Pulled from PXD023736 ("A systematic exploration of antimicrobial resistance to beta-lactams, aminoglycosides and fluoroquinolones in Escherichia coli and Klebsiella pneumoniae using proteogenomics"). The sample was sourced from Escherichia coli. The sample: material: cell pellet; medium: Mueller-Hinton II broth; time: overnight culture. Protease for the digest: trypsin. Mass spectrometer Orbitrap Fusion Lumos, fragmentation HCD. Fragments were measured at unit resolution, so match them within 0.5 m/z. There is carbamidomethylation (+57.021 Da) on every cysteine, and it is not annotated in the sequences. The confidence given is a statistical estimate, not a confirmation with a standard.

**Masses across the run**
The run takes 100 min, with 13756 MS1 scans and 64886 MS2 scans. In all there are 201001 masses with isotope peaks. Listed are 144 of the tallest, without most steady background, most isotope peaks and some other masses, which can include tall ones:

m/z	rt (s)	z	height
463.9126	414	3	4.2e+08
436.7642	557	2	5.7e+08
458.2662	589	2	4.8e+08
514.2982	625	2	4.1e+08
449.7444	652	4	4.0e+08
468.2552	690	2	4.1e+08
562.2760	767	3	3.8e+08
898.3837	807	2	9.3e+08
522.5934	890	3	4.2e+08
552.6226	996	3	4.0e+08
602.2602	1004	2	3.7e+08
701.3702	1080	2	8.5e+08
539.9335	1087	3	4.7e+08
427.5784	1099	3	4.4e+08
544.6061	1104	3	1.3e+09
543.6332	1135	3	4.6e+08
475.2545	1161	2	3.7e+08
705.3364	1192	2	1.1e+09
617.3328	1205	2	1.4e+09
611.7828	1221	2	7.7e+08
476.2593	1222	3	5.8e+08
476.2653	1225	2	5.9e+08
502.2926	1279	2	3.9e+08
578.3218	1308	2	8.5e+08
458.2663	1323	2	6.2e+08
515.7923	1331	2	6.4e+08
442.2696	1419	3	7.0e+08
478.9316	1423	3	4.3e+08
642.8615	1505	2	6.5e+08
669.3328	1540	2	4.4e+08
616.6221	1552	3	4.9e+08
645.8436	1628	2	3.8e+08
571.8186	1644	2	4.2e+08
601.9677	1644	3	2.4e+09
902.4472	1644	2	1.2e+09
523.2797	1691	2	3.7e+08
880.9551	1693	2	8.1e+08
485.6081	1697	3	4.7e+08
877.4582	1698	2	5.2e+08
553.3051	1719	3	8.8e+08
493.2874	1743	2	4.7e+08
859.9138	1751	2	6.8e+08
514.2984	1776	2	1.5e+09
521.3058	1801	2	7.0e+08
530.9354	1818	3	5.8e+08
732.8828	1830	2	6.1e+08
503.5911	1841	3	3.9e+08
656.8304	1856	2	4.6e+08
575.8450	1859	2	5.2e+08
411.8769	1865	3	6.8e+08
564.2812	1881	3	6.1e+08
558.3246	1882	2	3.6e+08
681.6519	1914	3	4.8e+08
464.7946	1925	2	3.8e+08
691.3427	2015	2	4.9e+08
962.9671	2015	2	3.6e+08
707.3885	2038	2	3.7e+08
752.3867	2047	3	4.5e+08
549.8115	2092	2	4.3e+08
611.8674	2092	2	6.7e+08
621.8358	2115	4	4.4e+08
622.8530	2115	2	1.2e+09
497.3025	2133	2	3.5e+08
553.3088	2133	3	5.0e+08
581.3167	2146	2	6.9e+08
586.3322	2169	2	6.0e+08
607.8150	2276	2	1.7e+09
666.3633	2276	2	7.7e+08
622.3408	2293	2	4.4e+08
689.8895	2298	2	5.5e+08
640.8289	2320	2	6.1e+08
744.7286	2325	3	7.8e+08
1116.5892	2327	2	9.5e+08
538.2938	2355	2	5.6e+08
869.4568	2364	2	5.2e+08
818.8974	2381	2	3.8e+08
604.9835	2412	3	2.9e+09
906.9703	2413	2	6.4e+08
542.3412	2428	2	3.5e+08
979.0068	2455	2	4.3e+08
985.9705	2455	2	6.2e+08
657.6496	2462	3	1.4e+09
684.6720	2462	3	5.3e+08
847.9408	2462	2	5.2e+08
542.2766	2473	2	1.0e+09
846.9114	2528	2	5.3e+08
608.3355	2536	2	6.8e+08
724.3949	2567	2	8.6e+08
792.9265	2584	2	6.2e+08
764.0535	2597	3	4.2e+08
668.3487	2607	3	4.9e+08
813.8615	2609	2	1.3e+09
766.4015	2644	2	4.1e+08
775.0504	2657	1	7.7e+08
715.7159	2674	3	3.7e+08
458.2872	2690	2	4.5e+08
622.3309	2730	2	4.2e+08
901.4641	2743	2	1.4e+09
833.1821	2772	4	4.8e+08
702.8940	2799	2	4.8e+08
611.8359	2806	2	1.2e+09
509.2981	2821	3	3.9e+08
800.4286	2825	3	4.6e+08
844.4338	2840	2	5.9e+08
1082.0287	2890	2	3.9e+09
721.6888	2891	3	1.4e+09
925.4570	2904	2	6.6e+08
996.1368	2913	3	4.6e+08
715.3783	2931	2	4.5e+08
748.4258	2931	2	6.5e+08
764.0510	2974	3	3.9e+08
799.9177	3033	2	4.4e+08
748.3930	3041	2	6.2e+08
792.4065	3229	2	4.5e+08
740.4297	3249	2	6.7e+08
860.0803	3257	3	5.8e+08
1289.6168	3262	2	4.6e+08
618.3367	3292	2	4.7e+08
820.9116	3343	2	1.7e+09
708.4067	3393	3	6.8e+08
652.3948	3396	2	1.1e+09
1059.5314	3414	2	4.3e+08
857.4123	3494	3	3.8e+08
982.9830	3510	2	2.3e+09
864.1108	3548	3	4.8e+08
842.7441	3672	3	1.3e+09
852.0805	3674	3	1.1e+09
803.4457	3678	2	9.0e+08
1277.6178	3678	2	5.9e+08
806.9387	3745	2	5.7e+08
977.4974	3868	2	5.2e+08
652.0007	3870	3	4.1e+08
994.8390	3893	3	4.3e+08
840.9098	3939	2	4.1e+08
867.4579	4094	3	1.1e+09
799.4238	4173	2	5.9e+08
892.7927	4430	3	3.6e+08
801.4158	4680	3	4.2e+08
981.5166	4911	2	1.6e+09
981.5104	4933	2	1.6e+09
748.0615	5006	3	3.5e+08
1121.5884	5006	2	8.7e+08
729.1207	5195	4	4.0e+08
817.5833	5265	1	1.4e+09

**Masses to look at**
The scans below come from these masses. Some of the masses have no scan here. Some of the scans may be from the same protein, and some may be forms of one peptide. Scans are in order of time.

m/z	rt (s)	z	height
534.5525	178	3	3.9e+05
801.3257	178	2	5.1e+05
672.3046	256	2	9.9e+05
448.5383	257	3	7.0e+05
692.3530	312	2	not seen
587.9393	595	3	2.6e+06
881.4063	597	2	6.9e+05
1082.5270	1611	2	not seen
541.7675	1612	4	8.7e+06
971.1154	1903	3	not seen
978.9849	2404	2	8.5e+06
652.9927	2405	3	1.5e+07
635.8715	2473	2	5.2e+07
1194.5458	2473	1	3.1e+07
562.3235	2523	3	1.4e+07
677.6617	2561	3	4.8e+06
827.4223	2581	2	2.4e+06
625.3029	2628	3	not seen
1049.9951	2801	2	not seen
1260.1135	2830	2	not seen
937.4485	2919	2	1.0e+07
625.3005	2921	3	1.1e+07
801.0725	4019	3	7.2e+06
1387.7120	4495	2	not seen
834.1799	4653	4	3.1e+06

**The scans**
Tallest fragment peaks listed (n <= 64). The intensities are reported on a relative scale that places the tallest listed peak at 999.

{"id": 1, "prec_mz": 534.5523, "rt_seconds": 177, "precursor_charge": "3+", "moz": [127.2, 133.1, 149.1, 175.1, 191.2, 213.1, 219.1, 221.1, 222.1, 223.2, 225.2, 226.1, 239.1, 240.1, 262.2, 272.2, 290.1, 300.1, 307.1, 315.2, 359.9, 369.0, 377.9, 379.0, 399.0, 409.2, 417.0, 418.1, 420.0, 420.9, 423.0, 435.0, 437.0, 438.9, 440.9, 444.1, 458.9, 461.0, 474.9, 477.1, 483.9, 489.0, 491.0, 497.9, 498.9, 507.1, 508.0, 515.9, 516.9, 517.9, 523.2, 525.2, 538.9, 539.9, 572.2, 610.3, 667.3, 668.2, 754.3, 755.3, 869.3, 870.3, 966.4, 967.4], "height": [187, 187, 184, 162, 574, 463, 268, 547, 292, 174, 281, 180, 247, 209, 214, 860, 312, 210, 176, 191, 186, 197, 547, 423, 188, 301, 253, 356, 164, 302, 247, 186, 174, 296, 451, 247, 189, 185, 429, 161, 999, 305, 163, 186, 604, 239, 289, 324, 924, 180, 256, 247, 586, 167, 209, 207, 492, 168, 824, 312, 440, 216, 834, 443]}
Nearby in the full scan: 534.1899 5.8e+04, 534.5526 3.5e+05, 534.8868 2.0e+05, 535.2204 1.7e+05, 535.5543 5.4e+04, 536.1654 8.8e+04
Peaks accounted for: 175.1 y1, 272.2 y2, 409.2 y3, 523.2 y4, 262.2 y4^2+, 610.3 y5, 667.3 y6, 754.3 y7, 377.9 y7^2+, 869.3 y8, 435.0 y8^2+, 966.4 y9, 483.9 y9^2+, 219.1 b2, 508.0 b4, 668.2 y6 isotope, 755.3 y7 isotope, 870.3 y8 isotope, 967.4 y9 isotope
Best match: M[Oxidation]ACEQPDSGSNHPR (very strong, 99%)
From: a variant or close relative of Respiratory nitrate reductase 1 alpha chain (narG, P09152)

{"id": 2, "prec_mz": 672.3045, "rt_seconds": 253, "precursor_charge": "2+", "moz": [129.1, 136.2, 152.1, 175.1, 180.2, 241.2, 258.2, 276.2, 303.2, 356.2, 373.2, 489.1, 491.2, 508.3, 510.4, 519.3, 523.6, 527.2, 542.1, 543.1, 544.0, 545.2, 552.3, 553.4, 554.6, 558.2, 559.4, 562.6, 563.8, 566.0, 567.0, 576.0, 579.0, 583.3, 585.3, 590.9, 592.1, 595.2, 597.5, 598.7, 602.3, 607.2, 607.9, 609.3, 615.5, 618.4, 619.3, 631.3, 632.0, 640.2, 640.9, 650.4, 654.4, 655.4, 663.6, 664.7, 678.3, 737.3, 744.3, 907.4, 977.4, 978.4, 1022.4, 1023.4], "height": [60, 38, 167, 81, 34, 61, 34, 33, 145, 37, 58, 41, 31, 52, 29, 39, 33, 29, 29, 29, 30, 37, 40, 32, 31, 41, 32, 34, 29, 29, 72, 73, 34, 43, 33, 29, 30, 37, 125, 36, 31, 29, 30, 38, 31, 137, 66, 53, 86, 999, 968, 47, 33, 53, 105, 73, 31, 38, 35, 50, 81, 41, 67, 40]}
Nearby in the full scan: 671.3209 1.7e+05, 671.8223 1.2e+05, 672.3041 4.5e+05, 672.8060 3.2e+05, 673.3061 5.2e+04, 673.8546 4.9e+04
Peaks accounted for: 175.1 y1, 303.2 y2, 258.2 b2, 373.2 b3, 607.2 b5, 678.3 b6, 241.2 b2-NH3, 356.2 b3-NH3, 519.3 b4-NH3, 508.3 a4, 663.6 precursor-H2O^2+, 136.2 immonium Y
Best match: TRDYAASM[Oxidation]EQR (strong, 90%)
From: Cell division protein ZapA (zapA, P0ADS4)

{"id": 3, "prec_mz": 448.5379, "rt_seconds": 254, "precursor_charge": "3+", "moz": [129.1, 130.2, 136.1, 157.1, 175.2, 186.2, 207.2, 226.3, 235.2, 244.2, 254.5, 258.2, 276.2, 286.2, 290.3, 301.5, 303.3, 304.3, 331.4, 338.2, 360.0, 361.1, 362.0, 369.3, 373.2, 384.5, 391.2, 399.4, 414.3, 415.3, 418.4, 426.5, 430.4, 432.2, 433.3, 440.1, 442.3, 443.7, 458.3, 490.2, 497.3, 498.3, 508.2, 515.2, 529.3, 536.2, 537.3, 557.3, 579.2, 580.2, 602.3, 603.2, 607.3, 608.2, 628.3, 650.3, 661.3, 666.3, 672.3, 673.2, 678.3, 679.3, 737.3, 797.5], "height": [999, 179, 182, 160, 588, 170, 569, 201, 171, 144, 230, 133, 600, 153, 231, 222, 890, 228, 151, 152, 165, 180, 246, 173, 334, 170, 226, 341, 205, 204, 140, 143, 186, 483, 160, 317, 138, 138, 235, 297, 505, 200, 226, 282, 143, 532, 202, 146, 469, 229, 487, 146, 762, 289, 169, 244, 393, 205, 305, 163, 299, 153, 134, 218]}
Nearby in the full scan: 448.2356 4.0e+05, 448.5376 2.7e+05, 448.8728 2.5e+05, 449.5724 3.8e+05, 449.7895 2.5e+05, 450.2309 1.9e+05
Same neutral mass as scan 2, at another charge and at about the same time. The peaks in common include scan 2's b2, b3, b5, b6, y1 and y2.
Peaks accounted for: 175.2 y1, 303.3 y2, 432.2 y3, 579.2 y4, 290.3 y4^2+, 666.3 y5, 737.3 y6, 369.3 y6^2+, 258.2 b2, 373.2 b3, 536.2 b4, 607.3 b5, 678.3 b6, 157.1 y1-H2O, 508.2 a4, 136.1 immonium Y, 433.3 y3 isotope, 537.3 b4 isotope, 580.2 y4 isotope, 608.2 b5 isotope, 679.3 b6 isotope
Best match: TRDYAASM[Oxidation]EQR (very strong, 99%)
From: Cell division protein ZapA (zapA, P0ADS4)

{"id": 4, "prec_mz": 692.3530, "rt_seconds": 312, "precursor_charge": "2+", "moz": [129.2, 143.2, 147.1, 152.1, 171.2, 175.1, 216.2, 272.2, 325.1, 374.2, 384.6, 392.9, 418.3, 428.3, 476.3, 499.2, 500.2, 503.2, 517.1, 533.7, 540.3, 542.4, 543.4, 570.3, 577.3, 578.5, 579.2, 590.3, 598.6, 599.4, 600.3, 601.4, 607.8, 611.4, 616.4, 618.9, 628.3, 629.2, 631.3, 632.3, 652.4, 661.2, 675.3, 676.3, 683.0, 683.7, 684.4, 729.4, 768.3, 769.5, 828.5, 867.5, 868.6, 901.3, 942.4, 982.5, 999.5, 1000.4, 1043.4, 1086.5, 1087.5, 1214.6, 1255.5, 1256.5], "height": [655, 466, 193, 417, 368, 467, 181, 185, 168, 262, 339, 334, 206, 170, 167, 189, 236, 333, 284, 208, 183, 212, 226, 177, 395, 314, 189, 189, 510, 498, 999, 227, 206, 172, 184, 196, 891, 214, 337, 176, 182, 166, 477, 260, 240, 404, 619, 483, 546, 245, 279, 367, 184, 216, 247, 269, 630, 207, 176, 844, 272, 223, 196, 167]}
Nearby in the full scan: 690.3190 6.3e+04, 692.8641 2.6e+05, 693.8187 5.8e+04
Peaks accounted for: 175.1 y1, 503.2 y5, 631.3 y6, 768.3 y7, 384.6 y7^2+, 867.5 y8, 982.5 y9, 542.4 y10^2+, 1255.5 y12, 628.3 y12^2+, 517.1 b5, 616.4 b6, 499.2 b5-H2O, 500.2 b5-NH3, 374.2 a4, 632.3 y6 isotope, 769.5 y7 isotope, 868.6 y8 isotope, 1256.5 y12 isotope
Best match: KGDTDVHQSALGR (very strong, 99%)
From: RecBCD enzyme subunit RecB (recB, P08394)

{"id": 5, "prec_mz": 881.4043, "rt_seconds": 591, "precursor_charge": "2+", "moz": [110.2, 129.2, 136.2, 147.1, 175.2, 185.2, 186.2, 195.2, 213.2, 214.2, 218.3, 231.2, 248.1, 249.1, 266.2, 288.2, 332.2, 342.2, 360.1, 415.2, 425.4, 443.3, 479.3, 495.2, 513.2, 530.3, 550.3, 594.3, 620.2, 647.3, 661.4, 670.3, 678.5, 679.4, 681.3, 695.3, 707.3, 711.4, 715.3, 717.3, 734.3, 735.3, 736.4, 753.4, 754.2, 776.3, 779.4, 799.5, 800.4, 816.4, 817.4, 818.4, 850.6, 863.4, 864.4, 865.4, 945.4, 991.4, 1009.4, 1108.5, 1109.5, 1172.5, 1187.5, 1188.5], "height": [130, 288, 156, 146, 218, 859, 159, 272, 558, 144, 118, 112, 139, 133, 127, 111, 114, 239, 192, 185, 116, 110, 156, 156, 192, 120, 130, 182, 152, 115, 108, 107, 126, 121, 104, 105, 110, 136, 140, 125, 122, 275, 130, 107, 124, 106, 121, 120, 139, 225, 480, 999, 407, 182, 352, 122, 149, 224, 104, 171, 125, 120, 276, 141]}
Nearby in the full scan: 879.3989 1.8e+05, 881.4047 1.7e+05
Peaks accounted for: 147.1 y1, 218.3 y2, 332.2 y3, 479.3 y4, 594.3 y5, 779.4 y7, 1009.4 y9, 1172.5 y10, 213.2 b2, 342.2 b3, 443.3 b4, 753.4 b6, 129.2 y1-H2O, 863.4 y8-NH3, 195.2 b2-H2O, 425.4 b4-H2O, 735.3 b6-H2O, 864.4 b7-H2O, 185.2 a2, 415.2 a4, 136.2 immonium Y, 736.4 b6-H2O isotope, 865.4 b7-H2O isotope
Best match: VIETM[Oxidation]YETGKDM[Oxidation]NAK (very strong, 99%)
From: L-serine dehydratase 1 (sdaA, P16095) (or a close relative)

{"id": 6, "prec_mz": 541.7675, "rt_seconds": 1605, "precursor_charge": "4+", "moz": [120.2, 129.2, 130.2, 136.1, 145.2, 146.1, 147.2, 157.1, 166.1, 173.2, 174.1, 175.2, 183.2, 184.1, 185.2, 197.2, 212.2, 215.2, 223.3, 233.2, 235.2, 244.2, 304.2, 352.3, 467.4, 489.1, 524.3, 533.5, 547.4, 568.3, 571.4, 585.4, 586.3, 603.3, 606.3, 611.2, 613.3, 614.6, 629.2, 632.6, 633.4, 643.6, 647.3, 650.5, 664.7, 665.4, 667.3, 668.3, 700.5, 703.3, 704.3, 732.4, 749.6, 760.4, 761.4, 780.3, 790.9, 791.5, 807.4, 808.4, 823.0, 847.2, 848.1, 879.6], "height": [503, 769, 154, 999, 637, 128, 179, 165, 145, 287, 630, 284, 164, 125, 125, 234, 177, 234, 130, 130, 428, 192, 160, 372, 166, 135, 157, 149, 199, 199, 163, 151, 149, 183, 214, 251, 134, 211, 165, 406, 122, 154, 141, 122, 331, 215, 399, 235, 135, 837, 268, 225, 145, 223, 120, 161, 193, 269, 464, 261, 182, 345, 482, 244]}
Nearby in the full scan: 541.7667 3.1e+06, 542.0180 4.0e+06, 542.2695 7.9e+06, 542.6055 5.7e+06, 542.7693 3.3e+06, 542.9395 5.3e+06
Peaks accounted for: 304.2 y2, 467.4 y3, 568.3 y4, 650.5 y10^2+, 749.6 y12^2+, 823.0 y13^2+, 879.6 y14^2+, 632.6 y15^3+, 173.2 b2, 667.3 b6, 157.1 y1-H2O, 145.2 a2, 136.1 immonium Y
Best match: TAPHIM[Oxidation]VVERDYPATYER (very strong, 99%)
From: Respiratory nitrate reductase 1 alpha chain (narG, P09152)

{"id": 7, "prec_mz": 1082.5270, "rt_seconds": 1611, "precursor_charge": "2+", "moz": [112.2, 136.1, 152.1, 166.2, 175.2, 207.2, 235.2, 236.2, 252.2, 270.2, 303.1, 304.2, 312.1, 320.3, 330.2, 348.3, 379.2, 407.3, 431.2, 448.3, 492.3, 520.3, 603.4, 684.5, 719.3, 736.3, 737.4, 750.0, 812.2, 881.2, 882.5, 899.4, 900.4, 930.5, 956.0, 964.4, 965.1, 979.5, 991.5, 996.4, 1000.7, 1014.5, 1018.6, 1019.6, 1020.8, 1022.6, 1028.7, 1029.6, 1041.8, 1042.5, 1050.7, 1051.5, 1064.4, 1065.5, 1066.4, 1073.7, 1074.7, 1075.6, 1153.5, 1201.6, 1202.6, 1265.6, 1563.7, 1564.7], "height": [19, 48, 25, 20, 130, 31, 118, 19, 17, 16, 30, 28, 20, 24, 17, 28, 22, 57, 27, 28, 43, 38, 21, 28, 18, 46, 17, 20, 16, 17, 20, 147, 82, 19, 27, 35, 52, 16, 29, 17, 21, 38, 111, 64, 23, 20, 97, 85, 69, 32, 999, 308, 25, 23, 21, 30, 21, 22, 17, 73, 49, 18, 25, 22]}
Peaks accounted for: 175.2 y1, 304.2 y2, 736.3 y6, 899.4 y7, 1014.5 y8, 270.2 b3, 407.3 b4, 520.3 b5, 1265.6 b11, 1153.5 y9-NH3, 252.2 b3-H2O, 379.2 a4, 492.3 a5, 1073.7 precursor-H2O^2+, 136.1 immonium Y, 737.4 y6 isotope, 900.4 y7 isotope
Best match: TAPHIM[Oxidation]VVERDYPATYER (very strong, 99%)
From: Respiratory nitrate reductase 1 alpha chain (narG, P09152)

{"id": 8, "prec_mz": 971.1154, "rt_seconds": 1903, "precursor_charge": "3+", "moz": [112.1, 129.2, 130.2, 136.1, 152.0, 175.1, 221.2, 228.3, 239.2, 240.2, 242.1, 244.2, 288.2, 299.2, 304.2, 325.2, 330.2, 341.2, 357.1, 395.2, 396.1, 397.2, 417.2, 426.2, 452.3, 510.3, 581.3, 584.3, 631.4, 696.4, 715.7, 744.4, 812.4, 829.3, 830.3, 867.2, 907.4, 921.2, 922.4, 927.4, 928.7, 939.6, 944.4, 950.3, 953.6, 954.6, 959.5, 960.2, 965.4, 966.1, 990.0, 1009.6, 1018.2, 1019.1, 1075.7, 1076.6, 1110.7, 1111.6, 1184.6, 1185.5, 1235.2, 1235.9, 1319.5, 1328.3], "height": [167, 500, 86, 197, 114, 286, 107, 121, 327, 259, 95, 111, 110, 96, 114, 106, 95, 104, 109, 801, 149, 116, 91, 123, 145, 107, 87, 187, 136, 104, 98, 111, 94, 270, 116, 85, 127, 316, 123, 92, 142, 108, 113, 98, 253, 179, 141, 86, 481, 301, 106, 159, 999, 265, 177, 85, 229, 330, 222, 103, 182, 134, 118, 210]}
Peaks accounted for: 175.1 y1, 395.2 y3, 510.3 y4, 829.3 y6, 944.4 y7, 921.2 y15^2+, 1018.2 y17^2+, 1075.7 y18^2+, 1184.6 y20^2+, 1235.2 y21^2+, 1328.3 y23^2+, 928.7 y24^3+, 129.2 b2^2+, 927.4 y7-NH3, 239.2 b2-H2O, 426.2 b4-NH3, 744.4 b7-H2O, 965.4 precursor-H2O^3+, 136.1 immonium Y, 396.1 y3 isotope, 830.3 y6 isotope
Best match: QKGETFADGHGQLLNTNRDW[Trp->Kynurenin]EDGYR (strong, 85%)
From: Respiratory nitrate reductase 1 alpha chain (narG, P09152)

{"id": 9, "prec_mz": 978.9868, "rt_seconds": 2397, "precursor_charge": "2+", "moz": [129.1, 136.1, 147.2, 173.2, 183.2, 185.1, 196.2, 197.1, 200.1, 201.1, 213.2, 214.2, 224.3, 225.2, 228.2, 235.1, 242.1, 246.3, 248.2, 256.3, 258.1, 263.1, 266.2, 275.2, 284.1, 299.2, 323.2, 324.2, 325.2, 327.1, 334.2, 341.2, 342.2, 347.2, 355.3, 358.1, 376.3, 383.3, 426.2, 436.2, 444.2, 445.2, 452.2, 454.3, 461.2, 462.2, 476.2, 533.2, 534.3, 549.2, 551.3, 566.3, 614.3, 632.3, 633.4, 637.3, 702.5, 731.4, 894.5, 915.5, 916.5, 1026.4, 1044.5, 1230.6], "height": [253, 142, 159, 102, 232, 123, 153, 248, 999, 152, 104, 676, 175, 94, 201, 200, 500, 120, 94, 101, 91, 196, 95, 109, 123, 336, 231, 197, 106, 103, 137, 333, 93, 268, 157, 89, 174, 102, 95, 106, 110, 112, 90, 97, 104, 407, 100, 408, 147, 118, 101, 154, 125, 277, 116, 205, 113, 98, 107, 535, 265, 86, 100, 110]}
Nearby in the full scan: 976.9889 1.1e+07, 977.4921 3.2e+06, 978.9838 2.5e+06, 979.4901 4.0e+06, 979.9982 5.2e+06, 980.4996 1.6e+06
Peaks accounted for: 147.2 y1, 248.2 y2, 376.3 y3, 566.3 y4, 637.3 y5, 894.5 y8, 200.1 b2, 299.2 b3, 462.2 b4, 533.2 b5, 129.1 y1-H2O, 183.2 b2-NH3, 444.2 b4-H2O, 445.2 b4-NH3, 549.2 y4-NH3 or y10^2+, 136.1 immonium Y, 534.3 b5 isotope
Best match: AQVYALNTSDGTVAW[Trp->Kynurenin]QTK (strong, 90%)
From: Outer membrane protein assembly factor BamB (bamB, P77774)

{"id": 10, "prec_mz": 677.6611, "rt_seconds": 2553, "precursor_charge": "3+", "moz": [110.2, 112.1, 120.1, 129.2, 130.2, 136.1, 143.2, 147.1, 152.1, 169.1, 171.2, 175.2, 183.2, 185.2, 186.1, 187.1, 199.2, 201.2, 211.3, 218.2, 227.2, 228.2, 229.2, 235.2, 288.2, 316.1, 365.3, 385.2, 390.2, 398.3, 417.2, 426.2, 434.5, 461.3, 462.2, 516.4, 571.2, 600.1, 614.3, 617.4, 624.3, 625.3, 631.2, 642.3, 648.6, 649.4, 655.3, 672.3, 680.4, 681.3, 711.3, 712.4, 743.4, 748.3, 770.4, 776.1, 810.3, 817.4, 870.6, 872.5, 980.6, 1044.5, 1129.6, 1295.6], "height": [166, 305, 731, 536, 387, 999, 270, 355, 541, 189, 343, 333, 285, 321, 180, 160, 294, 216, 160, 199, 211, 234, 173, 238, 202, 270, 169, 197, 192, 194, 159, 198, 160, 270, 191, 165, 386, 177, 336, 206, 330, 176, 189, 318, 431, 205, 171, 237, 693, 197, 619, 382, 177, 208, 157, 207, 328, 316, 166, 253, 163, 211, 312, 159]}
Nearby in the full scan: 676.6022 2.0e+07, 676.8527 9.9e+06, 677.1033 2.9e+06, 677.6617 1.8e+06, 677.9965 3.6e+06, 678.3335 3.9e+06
Peaks accounted for: 175.2 y1, 152.1 y3^2+, 390.2 y4, 461.3 y5, 624.3 y6, 711.3 y7, 810.3 y8, 1044.5 y10, 680.4 y13^2+, 171.2 b2, 228.2 b3, 672.3 b7, 385.2 b8^2+, 120.1 immonium F, 136.1 immonium Y, 625.3 y6 isotope
Best match: VAGFSPIPAM[Oxidation]SM[Oxidation]VSYASGAR (very strong, 99%)
From: Respiratory nitrate reductase 1 alpha chain (narG, P09152)

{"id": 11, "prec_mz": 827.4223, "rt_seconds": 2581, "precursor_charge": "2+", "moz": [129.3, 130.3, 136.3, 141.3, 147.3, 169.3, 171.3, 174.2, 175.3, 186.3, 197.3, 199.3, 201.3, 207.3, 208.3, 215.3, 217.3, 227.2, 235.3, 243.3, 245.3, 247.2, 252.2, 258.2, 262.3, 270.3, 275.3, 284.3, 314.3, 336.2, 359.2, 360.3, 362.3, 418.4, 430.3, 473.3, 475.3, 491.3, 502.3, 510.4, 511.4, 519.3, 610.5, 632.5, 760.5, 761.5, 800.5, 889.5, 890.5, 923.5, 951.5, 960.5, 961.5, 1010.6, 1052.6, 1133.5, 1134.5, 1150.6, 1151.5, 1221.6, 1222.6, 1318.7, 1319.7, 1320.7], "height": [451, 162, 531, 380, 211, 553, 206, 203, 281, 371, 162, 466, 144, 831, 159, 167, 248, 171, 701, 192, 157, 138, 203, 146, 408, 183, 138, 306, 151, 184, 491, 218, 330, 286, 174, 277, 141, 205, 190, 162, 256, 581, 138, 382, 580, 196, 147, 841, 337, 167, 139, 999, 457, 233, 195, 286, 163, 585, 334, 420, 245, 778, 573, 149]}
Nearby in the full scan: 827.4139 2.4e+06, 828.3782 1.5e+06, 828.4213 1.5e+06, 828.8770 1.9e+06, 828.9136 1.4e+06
Peaks accounted for: 262.3 y2, 418.4 y4, 519.3 y5, 632.5 y6, 760.5 y7, 889.5 y8, 960.5 y9, 1150.6 y10, 1221.6 y11, 1318.7 y12, 235.3 b2, 336.2 b3, 502.3 y5-NH3, 207.3 a2, 136.3 immonium Y, 761.5 y7 isotope, 890.5 y8 isotope, 961.5 y9 isotope, 1151.5 y10 isotope, 1222.6 y11 isotope, 1319.7 y12 isotope
Best match: AYTPAW[Trp->Kynurenin]AEQITGVSR (strong, 90%)
From: Respiratory nitrate reductase 1 alpha chain (narG, P09152)

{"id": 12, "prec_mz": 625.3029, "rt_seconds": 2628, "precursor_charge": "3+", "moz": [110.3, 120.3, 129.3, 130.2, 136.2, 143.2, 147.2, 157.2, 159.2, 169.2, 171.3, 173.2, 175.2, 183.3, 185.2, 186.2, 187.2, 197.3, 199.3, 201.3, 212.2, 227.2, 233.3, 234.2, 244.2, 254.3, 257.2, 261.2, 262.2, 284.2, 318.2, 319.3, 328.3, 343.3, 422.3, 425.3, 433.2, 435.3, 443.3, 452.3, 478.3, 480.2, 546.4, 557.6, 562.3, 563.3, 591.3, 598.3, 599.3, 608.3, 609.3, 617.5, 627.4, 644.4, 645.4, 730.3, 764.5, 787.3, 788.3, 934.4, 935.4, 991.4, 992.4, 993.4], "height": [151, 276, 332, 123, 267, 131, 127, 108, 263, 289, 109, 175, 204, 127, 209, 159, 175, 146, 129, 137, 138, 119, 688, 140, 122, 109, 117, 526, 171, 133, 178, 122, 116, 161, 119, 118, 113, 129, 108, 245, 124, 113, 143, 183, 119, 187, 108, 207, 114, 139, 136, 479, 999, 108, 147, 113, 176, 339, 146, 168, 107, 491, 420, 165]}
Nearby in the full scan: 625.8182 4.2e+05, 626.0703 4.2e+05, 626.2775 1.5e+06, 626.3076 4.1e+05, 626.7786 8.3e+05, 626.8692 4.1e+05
Peaks accounted for: 147.2 y1, 169.2 y2^2+, 563.3 y4, 645.4 y11^2+, 143.2 b2, 452.3 b5-H2O
Best match: AADLVDALGQENNPEW[Trp->Kynurenin]K (very weak, 30%)
From: Respiratory nitrate reductase 1 alpha chain (narG, P09152), if the peptide is right

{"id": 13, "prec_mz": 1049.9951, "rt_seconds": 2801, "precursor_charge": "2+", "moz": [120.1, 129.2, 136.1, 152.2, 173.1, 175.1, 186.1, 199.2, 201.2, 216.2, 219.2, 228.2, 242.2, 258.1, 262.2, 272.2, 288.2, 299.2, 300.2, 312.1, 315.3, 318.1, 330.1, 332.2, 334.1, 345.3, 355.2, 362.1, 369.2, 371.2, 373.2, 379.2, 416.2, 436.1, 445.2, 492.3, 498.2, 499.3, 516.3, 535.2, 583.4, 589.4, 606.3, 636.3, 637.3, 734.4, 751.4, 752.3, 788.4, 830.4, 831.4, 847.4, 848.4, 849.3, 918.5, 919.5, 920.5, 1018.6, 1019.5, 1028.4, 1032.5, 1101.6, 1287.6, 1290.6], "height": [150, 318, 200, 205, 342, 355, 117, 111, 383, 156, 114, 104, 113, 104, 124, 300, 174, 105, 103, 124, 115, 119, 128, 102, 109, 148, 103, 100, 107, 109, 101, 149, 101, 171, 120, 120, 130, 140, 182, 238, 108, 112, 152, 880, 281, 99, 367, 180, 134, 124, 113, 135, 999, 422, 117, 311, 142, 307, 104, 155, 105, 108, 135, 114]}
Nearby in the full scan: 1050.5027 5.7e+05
Peaks accounted for: 175.1 y1, 379.2 y3, 492.3 y4, 636.3 y6, 751.4 y7, 848.4 y8, 919.5 y9, 1018.6 y10, 583.4 y11^2+, 201.2 b2, 272.2 b3, 516.3 b5-NH3, 788.4 b8-NH3, 173.1 a2, 606.3 a6, 120.1 immonium F, 637.3 y6 isotope, 752.3 y7 isotope, 849.3 y8 isotope, 920.5 y9 isotope, 1019.5 y10 isotope
Best match: TVAFNTNGEM[Oxidation]VAPN[Deamidated]GSIGFR (strong, 95%)
From: Respiratory nitrate reductase 1 alpha chain (narG, P09152)

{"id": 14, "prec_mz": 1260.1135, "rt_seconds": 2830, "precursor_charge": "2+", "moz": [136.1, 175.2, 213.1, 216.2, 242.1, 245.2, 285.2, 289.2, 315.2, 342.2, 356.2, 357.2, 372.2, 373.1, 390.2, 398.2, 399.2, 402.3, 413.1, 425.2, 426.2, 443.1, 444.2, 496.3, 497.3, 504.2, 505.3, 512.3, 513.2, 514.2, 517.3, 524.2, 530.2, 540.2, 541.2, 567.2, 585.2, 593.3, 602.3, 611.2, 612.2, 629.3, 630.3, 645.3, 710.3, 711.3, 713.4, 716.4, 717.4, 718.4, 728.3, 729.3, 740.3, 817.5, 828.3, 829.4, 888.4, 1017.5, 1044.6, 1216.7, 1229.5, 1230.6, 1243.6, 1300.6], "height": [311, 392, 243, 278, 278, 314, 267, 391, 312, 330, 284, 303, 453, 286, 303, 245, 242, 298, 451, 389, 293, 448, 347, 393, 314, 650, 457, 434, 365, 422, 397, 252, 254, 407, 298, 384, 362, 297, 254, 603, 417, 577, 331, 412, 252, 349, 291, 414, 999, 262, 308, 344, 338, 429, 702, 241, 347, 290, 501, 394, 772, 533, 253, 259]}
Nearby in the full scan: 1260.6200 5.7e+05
Peaks accounted for: 402.3 y4, 517.3 y5, 645.3 y6, 716.4 y7, 817.5 y8, 888.4 y9, 1017.5 y10, 1229.5 y12, 1300.6 y13, 1216.7 y24^2+, 175.2 b2, 390.2 b4, 372.2 b4-H2O, 443.1 b5-H2O, 530.2 b6-H2O, 629.3 b7-H2O, 728.3 b8-H2O, 729.3 b8-NH3, 289.2 y3 or b3, 1230.6 y12 isotope
Best match: SSNTASVVVLCTAPDEATAQDLAAK (very strong, 99%)
From: Divalent-cation tolerance protein CutA (cutA, P69489)

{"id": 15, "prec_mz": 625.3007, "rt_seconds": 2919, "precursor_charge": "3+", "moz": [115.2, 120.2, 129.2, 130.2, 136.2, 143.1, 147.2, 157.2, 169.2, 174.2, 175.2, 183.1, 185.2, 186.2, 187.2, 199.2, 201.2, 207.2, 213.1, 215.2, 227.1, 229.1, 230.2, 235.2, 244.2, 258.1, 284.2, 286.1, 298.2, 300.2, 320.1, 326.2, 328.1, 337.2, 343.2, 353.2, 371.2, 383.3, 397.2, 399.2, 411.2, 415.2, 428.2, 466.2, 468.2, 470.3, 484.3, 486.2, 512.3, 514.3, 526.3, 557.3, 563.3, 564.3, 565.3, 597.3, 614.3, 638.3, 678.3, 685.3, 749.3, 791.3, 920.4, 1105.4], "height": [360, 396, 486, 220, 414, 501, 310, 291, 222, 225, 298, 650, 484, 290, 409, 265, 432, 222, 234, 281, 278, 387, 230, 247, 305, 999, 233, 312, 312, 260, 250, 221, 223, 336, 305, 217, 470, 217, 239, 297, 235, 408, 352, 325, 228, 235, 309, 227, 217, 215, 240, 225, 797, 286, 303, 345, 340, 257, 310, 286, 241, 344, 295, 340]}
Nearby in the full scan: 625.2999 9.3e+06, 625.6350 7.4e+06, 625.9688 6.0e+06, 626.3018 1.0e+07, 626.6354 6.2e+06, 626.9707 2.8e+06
Peaks accounted for: 147.2 y1, 337.2 y2, 169.2 y2^2+, 466.2 y3, 563.3 y4, 791.3 y6, 920.4 y7, 1105.4 y9, 143.1 b2, 258.1 b3, 371.2 b4, 470.3 b5, 129.2 y1-H2O, 320.1 y2-NH3, 353.2 b4-H2O, 638.3 b7-H2O, 115.2 a2, 557.3 a6, 564.3 y4 isotope
Best match: AADLVDALGQENNPEW[Trp->Kynurenin]K (strong, 90%)
From: Respiratory nitrate reductase 1 alpha chain (narG, P09152)

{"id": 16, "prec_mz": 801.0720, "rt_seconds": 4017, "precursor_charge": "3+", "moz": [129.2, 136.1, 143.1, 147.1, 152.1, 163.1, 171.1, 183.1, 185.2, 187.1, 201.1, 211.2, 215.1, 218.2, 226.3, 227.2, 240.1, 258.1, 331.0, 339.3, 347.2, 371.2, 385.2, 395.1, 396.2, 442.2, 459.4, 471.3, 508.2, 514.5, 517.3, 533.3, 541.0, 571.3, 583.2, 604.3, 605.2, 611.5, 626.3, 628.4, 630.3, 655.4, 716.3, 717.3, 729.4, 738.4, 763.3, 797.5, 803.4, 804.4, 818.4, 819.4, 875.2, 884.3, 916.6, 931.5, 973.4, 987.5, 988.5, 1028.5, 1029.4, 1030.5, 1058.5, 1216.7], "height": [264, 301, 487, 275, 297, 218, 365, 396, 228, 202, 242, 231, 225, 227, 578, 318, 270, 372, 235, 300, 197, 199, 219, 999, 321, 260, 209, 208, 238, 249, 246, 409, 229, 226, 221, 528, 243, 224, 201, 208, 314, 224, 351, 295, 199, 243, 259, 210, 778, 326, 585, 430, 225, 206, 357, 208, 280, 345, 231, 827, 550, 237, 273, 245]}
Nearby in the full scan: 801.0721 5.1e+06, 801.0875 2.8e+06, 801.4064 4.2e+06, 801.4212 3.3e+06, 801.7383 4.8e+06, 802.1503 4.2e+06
Peaks accounted for: 147.1 y1, 347.2 y3, 533.3 y5, 604.3 y6, 717.3 y7, 818.4 y8, 931.5 y9, 1028.5 y10, 395.1 b3, 508.2 b4, 763.3 b7, 630.3 b12^2+, 187.1 b2-H2O, 396.2 b3 isotope, 1029.4 y10 isotope
Best match: M[Oxidation]GW[Trp->Kynurenin]LPSAPQLGTNPLTIAGEAEK (strong, 90%)
From: Respiratory nitrate reductase 1 alpha chain (narG, P09152)

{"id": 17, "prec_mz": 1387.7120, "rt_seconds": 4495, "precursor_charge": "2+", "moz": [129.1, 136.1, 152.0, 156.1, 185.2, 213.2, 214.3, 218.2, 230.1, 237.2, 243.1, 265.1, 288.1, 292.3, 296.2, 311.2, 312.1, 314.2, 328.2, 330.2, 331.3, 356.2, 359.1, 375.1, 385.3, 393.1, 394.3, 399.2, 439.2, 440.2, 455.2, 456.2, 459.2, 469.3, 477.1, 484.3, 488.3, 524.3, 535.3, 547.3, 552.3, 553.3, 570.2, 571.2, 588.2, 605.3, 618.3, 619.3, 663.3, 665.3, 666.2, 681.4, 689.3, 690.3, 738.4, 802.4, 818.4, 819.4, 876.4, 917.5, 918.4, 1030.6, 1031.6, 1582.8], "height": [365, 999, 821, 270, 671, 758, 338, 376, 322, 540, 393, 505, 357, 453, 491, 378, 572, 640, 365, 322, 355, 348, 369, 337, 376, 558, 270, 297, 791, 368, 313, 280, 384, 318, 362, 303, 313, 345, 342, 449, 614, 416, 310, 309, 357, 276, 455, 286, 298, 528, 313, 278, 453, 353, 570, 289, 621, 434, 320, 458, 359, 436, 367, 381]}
Peaks accounted for: nothing assigned
Best match: no reliable match

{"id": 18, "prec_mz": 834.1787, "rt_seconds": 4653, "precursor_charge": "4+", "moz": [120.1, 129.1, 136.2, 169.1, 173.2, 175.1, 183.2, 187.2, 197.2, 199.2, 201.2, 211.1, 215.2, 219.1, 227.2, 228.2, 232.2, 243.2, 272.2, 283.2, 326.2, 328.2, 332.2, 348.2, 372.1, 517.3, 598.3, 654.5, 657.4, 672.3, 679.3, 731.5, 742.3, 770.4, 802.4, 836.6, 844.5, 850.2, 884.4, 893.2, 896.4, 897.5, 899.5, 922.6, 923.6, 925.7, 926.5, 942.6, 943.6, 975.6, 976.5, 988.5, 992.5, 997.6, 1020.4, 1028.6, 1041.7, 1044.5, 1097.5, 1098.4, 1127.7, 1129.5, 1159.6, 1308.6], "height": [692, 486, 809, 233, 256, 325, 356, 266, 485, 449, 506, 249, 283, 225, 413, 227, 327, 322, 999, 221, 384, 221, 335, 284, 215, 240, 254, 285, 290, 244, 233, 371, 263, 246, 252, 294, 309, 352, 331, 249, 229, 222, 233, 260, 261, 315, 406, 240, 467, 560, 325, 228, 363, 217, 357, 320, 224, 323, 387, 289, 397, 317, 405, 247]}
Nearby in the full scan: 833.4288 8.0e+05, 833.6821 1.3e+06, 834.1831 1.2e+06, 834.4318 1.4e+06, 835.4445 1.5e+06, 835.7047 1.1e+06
Peaks accounted for: 175.1 y1, 232.2 y2, 802.4 y7, 992.5 y8, 1129.5 y9, 975.6 y17^2+, 227.2 b2, 328.2 b3, 215.2 y2-NH3, 672.3 y6-NH3, 1041.7 b10-NH3, 199.2 a2, 136.2 immonium Y
Best match: LLTSPVLYNGNLVVGDSEGYLHW[Trp->Kynurenin]INVEDGR (weak, 40%)
From: Outer membrane protein assembly factor BamB (bamB, P77774), if the peptide is right

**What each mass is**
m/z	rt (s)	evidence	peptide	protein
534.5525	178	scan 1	M[Oxidation]ACEQPDSGSNHPR	a variant or close relative of narG
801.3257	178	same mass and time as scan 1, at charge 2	M[Oxidation]ACEQPDSGSNHPR	a variant or close relative of narG
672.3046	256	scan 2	TRDYAASM[Oxidation]EQR	zapA
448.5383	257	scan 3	TRDYAASM[Oxidation]EQR	zapA
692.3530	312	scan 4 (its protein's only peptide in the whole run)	KGDTDVHQSALGR	recB (rests on one peptide)
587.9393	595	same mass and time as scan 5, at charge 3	VIETM[Oxidation]YETGKDM[Oxidation]NAK	sdaA (or a close relative)
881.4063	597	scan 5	VIETM[Oxidation]YETGKDM[Oxidation]NAK	sdaA (or a close relative)
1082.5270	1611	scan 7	TAPHIM[Oxidation]VVERDYPATYER	narG
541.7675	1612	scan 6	TAPHIM[Oxidation]VVERDYPATYER	narG
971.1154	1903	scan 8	QKGETFADGHGQLLNTNRDW[Trp->Kynurenin]EDGYR	narG
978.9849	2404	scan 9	AQVYALNTSDGTVAW[Trp->Kynurenin]QTK	bamB
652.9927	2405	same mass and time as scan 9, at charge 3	AQVYALNTSDGTVAW[Trp->Kynurenin]QTK	bamB
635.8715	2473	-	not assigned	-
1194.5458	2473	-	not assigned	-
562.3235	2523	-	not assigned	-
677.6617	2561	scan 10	VAGFSPIPAM[Oxidation]SM[Oxidation]VSYASGAR	narG
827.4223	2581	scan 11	AYTPAW[Trp->Kynurenin]AEQITGVSR	narG
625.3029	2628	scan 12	AADLVDALGQENNPEW[Trp->Kynurenin]K (only a guess)	narG, if the peptide is right
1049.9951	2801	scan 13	TVAFNTNGEM[Oxidation]VAPN[Deamidated]GSIGFR	narG
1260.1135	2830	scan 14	SSNTASVVVLCTAPDEATAQDLAAK	cutA
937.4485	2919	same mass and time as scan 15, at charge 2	AADLVDALGQENNPEW[Trp->Kynurenin]K	narG
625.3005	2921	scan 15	AADLVDALGQENNPEW[Trp->Kynurenin]K	narG
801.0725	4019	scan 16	M[Oxidation]GW[Trp->Kynurenin]LPSAPQLGTNPLTIAGEAEK	narG
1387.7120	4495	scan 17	not assigned	-
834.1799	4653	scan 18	LLTSPVLYNGNLVVGDSEGYLHW[Trp->Kynurenin]INVEDGR (only a guess)	bamB, if the peptide is right

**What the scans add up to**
- Scans 1, 6, 7, 8, 10, 11, 13, 15 and 16: 8 peptides of Respiratory nitrate reductase 1 alpha chain (narG, P09152) or of its close relatives. Scan 12 may belong here too.